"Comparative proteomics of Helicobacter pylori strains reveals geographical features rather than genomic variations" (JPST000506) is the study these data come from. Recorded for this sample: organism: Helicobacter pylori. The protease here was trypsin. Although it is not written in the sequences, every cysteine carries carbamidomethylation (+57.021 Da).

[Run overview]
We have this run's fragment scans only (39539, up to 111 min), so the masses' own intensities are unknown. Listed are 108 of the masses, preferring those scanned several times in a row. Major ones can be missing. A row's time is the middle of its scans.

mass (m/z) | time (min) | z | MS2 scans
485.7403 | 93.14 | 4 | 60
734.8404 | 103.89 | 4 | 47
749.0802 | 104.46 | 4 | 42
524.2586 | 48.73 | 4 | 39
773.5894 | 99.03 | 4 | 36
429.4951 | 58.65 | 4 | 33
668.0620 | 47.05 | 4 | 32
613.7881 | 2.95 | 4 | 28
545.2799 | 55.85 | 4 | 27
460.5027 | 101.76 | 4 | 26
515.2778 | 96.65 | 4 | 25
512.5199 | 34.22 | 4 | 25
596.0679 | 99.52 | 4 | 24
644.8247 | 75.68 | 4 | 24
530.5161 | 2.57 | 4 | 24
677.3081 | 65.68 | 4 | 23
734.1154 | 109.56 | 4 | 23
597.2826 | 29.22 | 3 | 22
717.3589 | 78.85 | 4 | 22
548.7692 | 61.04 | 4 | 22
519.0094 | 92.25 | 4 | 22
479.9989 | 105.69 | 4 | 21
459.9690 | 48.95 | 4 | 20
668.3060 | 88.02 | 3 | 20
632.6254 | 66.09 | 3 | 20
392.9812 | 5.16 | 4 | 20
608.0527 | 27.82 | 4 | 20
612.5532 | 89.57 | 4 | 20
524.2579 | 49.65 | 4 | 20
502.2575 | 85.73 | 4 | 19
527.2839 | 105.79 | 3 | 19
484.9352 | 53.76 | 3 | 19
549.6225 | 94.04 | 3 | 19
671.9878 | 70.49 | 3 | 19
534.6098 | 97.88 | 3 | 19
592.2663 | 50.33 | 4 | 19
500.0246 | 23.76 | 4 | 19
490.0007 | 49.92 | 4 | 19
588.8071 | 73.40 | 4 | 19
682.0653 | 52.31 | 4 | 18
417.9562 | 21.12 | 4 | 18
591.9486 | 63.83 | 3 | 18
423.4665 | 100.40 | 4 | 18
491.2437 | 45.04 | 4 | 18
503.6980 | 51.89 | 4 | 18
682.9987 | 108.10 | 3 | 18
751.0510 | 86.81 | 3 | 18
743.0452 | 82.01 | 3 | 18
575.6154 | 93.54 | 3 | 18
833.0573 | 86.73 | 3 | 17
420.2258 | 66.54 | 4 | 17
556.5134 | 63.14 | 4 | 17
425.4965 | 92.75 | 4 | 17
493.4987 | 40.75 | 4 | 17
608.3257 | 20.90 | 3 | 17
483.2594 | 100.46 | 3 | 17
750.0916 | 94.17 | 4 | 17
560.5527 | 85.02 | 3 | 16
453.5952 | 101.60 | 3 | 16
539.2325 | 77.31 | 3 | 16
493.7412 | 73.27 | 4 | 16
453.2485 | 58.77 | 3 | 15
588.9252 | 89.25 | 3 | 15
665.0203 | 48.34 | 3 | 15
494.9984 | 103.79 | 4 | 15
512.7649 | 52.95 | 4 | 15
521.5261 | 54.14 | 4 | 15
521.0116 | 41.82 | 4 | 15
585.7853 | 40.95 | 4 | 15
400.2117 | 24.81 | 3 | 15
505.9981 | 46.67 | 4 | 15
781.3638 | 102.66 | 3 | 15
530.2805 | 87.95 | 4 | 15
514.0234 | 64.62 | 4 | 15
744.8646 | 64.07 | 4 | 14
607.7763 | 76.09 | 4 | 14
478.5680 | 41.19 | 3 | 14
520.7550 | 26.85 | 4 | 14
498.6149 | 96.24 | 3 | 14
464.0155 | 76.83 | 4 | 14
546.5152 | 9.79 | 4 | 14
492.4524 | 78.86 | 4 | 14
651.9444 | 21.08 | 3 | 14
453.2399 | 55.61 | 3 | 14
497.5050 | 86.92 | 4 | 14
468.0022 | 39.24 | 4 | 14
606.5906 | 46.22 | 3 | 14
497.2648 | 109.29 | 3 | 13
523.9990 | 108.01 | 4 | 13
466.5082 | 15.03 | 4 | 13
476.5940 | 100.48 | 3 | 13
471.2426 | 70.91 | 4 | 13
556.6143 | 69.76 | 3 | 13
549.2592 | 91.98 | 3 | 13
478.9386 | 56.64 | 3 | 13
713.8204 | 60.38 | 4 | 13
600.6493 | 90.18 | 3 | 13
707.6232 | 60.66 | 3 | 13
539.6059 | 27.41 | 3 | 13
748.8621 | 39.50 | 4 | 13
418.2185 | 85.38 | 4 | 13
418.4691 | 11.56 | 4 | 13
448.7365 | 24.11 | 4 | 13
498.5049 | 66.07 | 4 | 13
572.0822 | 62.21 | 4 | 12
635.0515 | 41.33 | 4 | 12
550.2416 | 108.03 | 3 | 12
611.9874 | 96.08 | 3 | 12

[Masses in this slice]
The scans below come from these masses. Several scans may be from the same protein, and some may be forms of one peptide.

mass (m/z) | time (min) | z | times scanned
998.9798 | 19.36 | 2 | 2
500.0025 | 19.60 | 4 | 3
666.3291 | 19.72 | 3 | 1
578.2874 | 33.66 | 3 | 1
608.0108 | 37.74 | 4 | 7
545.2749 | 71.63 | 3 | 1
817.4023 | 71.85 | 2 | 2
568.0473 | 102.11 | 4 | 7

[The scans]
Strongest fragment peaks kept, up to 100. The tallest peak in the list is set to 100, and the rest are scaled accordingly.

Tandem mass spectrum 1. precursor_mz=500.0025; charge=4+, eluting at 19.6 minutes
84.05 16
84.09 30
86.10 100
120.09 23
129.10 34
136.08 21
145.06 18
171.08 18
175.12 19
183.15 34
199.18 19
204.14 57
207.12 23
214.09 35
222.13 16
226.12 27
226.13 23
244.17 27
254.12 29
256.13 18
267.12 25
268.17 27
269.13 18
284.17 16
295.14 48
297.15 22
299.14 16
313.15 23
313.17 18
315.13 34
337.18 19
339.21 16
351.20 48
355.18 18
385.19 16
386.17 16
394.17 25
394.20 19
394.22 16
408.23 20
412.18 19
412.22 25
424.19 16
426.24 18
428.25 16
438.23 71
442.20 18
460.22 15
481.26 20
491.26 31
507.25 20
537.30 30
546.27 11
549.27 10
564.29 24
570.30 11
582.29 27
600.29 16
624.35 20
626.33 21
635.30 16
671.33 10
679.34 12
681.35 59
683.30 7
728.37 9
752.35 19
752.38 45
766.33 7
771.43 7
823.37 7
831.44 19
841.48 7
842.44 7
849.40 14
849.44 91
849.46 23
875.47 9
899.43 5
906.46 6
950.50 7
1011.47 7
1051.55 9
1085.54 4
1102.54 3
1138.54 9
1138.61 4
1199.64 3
Peptide: SGSTPLGASTSTTPAGSVSFGK, probability 99%
Annotated peaks: y1-H2O 129.10 | b2 145.06 | y2 204.14 | b3-H2O 214.09 | int. PAG 226.12 | int. PLG 268.17 | int. PAGS 313.15 | b4-H2O 315.13 | y3 351.20 | b5-H2O 412.18 | int. PAGSV 412.22 | y4 438.23 | y5 537.30 | b7-H2O 582.29 | b7 600.29 | y6 624.35 | b8 671.33 | y7 681.35 | y8 752.38 | y9-H2O 831.44 | y9 849.44 | y10 950.50 | y11 1051.55 | y12 1138.61

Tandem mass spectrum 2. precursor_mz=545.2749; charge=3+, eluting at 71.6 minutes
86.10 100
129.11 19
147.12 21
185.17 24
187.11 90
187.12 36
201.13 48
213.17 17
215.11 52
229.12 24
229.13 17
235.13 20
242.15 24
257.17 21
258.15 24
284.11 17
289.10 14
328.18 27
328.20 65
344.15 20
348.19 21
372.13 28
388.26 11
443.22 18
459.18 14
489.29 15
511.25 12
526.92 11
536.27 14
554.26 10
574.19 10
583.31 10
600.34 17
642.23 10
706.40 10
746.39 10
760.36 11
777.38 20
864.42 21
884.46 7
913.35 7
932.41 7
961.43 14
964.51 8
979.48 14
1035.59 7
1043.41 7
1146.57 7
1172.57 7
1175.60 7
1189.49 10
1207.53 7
Peptide: DVLVDLDSCQTLQK, probability 99%
Annotated peaks: y1 147.12 | a2 187.11 | b2 215.11 | y2-NH3 258.15 | b3 328.18 | y3 388.26 | y4 489.29 | y5-NH3 600.34 | y6-NH3 760.36 | y6 777.38 | y7 864.42 | y8-H2O 961.43 | y8 979.48 | y10 1207.53

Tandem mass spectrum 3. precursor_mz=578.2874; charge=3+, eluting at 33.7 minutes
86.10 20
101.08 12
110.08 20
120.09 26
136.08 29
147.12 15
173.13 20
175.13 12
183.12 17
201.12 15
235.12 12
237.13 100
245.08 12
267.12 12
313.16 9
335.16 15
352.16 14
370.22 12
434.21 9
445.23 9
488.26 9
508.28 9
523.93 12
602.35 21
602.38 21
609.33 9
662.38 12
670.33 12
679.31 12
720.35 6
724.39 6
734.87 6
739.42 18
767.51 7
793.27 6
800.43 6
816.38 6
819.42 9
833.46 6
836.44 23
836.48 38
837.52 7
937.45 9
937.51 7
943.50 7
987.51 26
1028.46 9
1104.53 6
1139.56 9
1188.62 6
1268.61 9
Peptide: TYSLEDSTPHGSLLGR, probability 99%
Annotated peaks: a2 237.13 | b3 352.16 | y7++ 370.22 | y6 602.35 | y14++ 734.87 | y7 739.42 | y15++ 816.38 | y8-NH3 819.42 | y8 836.48 | y9 937.51 | y11 1139.56 | y12 1268.61

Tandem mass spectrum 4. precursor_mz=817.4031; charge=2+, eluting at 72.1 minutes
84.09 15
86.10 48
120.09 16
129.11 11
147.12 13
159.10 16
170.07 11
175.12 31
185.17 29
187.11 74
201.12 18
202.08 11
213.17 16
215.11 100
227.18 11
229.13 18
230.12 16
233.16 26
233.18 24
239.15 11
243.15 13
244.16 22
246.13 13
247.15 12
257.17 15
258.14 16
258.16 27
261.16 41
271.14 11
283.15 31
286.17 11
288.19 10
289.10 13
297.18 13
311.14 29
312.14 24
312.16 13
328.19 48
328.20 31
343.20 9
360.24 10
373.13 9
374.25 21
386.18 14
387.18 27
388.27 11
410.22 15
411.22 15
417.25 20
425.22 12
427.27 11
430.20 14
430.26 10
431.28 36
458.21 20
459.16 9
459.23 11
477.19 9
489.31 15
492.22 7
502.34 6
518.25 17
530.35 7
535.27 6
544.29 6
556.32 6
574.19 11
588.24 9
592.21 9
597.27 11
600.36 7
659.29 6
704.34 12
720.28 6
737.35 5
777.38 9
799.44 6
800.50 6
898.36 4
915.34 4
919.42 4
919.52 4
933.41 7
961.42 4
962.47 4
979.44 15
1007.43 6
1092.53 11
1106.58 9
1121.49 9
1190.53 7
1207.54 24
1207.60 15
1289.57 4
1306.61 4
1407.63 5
Same neutral mass as scan 2, in a different charge state and at about the same time. The peaks in common include that scan's b2, b3, y1, y3, y6 and y10.
Peptide: DVLVDLDSCQTLQK, probability 99%
Annotated peaks: y1-H2O 129.11 | y1 147.12 | a2 187.11 | b2 215.11 | y2-H2O 257.17 | y2-NH3 258.14 | b3 328.19 | int. QTL 343.20 | y3 388.27 | b4 427.27 | y4 489.31 | y5-NH3 600.36 | y6 777.38 | y8-H2O 961.42 | y8 979.44 | y9 1092.53 | y10-NH3 1190.53 | y10 1207.54 | y11-NH3 1289.57 | y11 1306.61

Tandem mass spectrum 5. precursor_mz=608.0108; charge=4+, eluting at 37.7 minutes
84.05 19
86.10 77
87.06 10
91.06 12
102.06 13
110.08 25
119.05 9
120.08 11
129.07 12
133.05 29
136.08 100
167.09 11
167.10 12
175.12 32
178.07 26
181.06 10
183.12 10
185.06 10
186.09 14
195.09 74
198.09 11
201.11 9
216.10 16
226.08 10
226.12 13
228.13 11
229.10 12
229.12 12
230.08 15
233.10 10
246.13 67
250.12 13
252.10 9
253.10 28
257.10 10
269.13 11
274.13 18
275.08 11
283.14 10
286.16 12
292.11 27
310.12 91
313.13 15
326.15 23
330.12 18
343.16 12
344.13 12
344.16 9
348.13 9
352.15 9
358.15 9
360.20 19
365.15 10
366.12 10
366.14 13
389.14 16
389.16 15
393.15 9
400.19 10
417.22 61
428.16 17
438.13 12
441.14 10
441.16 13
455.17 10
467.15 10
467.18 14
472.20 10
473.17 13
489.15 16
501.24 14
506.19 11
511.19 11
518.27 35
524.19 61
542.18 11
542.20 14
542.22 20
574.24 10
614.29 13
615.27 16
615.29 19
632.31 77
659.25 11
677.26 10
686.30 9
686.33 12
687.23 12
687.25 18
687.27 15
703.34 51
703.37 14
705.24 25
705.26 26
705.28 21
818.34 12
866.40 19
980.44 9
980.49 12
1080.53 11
Peptide: GHDMTYICLDNENYANTGGQR, probability 99%
Annotated peaks: a2 167.09 | y1 175.12 | b2 195.09 | y2-NH3 286.16 | b3-H2O 292.11 | b3 310.12 | y3-NH3 343.16 | b6-H2O++ 344.13 | int. ANTG 344.16 | y3 360.20 | y4-NH3 400.19 | y4 417.22 | b4 441.16 | int. LDNE 472.20 | y5-NH3 501.24 | y5 518.27 | b5-H2O 524.19 | b5 542.20 | y6-H2O 614.29 | y6-NH3 615.29 | y6 632.31 | y7-NH3 686.33 | b6-H2O 687.25 | y7 703.34 | b6 705.26 | b7 818.34 | y8 866.40 | y9 980.44

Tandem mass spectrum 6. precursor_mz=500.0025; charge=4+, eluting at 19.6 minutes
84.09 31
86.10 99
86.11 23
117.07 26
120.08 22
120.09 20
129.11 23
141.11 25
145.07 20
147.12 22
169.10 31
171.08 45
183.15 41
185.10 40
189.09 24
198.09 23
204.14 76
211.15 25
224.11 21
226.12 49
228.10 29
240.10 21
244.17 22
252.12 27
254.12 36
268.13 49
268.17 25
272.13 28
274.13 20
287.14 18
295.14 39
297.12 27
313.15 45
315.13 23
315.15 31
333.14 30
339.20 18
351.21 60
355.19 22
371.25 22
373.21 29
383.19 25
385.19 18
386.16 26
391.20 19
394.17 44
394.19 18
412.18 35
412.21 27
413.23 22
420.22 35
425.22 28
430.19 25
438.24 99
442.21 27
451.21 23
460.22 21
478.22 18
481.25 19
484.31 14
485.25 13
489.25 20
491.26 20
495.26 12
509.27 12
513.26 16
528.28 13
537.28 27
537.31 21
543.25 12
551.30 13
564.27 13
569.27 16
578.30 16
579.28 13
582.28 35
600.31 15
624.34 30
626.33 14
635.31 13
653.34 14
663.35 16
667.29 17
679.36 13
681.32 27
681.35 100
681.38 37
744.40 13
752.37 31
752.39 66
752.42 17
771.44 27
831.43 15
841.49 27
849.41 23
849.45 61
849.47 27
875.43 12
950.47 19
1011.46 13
Same precursor as scan 1 and at about the same time. Recurring here: that scan's y2, y3, y4, y5, y6, y7, y8 and y9.
Peptide: SGSTPLGASTSTTPAGSVSFGK, probability 99%
Annotated peaks: imm F 120.08 | y2 204.14 | int. PAG 226.12 | int. PLG 268.17 | int. PAGS 313.15 | b4-H2O 315.13 | b4 333.14 | int. PLGA 339.20 | y3 351.21 | int. VSFG 391.20 | b5-H2O 412.18 | int. PAGSV 412.21 | y4-H2O 420.22 | y9++ 425.22 | b5 430.19 | y4 438.24 | y5 537.31 | b7-H2O 582.28 | b7 600.31 | y6 624.34 | b8-H2O 653.34 | y7-H2O 663.35 | y7 681.35 | y8 752.39 | y9-H2O 831.43 | y9 849.45 | y10 950.47

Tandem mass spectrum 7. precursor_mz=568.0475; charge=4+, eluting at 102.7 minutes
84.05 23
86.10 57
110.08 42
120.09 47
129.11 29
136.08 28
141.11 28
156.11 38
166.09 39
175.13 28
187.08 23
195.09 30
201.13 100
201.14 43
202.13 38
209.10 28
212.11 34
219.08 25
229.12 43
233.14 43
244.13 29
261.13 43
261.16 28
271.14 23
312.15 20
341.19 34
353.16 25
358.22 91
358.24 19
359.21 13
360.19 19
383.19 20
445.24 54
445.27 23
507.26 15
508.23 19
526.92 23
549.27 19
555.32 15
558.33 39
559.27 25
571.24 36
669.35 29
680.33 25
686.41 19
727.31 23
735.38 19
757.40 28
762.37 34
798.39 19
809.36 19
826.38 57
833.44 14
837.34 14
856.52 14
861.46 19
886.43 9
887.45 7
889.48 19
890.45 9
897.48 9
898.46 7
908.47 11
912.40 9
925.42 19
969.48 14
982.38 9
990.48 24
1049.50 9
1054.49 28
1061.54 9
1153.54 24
Peptide: DIVNIM(ox)ASHGVPYVAQLSPNK, probability 99%
Annotated peaks: a2 201.13 | b2 229.12 | y2-NH3 244.13 | y2 261.16 | y3-NH3 341.19 | int. ASHG 353.16 | y3 358.22 | y3 M+1 359.21 | int. VPY 360.19 | y4 445.24 | b5 555.32 | y5 558.33 | y6-NH3 669.35 | y6 686.41 | y7 757.40 | y8 856.52 | b10 1054.49 | b11 1153.54

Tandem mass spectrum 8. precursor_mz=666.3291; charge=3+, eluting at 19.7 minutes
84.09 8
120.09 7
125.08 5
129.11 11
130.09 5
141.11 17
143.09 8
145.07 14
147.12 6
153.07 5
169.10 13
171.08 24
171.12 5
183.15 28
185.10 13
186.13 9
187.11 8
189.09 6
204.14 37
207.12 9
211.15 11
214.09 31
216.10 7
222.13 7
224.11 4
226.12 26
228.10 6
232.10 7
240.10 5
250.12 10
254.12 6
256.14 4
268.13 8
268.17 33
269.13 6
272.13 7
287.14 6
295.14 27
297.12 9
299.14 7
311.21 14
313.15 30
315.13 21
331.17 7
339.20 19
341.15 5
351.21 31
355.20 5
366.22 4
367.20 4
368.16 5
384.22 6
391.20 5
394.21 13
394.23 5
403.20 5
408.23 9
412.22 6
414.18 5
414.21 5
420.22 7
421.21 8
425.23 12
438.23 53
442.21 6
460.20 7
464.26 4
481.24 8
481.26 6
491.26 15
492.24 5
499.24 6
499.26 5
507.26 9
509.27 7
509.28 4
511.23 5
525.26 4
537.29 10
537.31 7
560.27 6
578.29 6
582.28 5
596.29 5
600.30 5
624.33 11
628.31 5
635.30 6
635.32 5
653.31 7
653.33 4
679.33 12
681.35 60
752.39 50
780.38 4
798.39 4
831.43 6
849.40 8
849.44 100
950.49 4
Same neutral mass as scan 1, in a different charge state and at about the same time. Recurring here: scan 1's y2, y3, y4, y5, y7, y8, y9 and y10.
Peptide: SGSTPLGASTSTTPAGSVSFGK, probability 99%
Annotated peaks: y1-NH3 130.09 | b2 145.07 | y1 147.12 | int. LG 171.12 | y2-NH3 187.11 | y2 204.14 | int. PL 211.15 | b3-H2O 214.09 | int. GAS 216.10 | int. PAG 226.12 | b3 232.10 | int. PLG 268.17 | int. PAGS 313.15 | b4-H2O 315.13 | int. GSVS 331.17 | int. PLGA 339.20 | y3 351.21 | int. VSFG 391.20 | int. PAGSV 412.22 | y4-H2O 420.22 | y4-NH3 421.21 | y9++ 425.23 | y4 438.23 | b6-H2O 525.26 | y5 537.31 | b7-H2O 582.28 | b7 600.30 | y6 624.33 | b8-H2O 653.33 | y7 681.35 | y8 752.39 | y9-H2O 831.43 | y9 849.44 | y10 950.49

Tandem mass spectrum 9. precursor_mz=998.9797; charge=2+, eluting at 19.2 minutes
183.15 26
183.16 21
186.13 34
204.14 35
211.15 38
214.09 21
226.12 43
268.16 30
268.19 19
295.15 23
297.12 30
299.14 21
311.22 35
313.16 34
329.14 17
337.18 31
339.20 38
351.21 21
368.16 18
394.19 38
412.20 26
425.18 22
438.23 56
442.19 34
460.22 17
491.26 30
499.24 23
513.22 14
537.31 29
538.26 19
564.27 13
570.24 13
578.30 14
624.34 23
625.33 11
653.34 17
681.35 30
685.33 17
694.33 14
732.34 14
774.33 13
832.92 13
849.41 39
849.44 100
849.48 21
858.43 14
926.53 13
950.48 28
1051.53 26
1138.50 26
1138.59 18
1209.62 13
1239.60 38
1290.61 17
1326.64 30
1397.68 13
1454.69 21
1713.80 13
The same neutral mass as scan 8, at another charge. The peaks in common include scan 8's y3, y4, y5, y6, y7, y9 and y10.
Peptide: SGSTPLGASTSTTPAGSVSFGK, probability 99%
Annotated peaks: int. PLG 268.16 | int. PLGA 339.20 | y3 351.21 | y4 438.23 | int. PAGSVS 499.24 | y5 537.31 | y6 624.34 | b8-H2O 653.34 | y7 681.35 | y18++ 832.92 | y9 849.44 | y10 950.48 | y11 1051.53 | y12 1138.59 | y13 1239.60 | y14 1326.64 | y15 1397.68 | y16 1454.69

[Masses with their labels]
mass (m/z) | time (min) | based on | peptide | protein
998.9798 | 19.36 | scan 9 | SGSTPLGASTSTTPAGSVSFGK | porB
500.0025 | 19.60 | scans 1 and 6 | SGSTPLGASTSTTPAGSVSFGK | porB
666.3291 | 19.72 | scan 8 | SGSTPLGASTSTTPAGSVSFGK | porB
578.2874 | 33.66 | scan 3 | TYSLEDSTPHGSLLGR | Membrane protein (A0A1A9HFP0)
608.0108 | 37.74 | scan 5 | GHDMTYICLDNENYANTGGQR | porB
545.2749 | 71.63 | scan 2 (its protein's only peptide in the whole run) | DVLVDLDSCQTLQK | Uncharacterized protein (A0AB37UZT7) (rests on one peptide)
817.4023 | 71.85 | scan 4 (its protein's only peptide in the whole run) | DVLVDLDSCQTLQK | Uncharacterized protein (A0AB37UZT7) (rests on one peptide)
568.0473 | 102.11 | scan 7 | DIVNIM(ox)ASHGVPYVAQLSPNK | porB

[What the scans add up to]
- Scans 1, 5, 6, 7, 8 and 9: 3 peptides of PorB subunit of pyruvate:flavodoxin oxidoreductase (porB, O68224). These scans cover residues 129-171 and 177-197 of its 328 residues.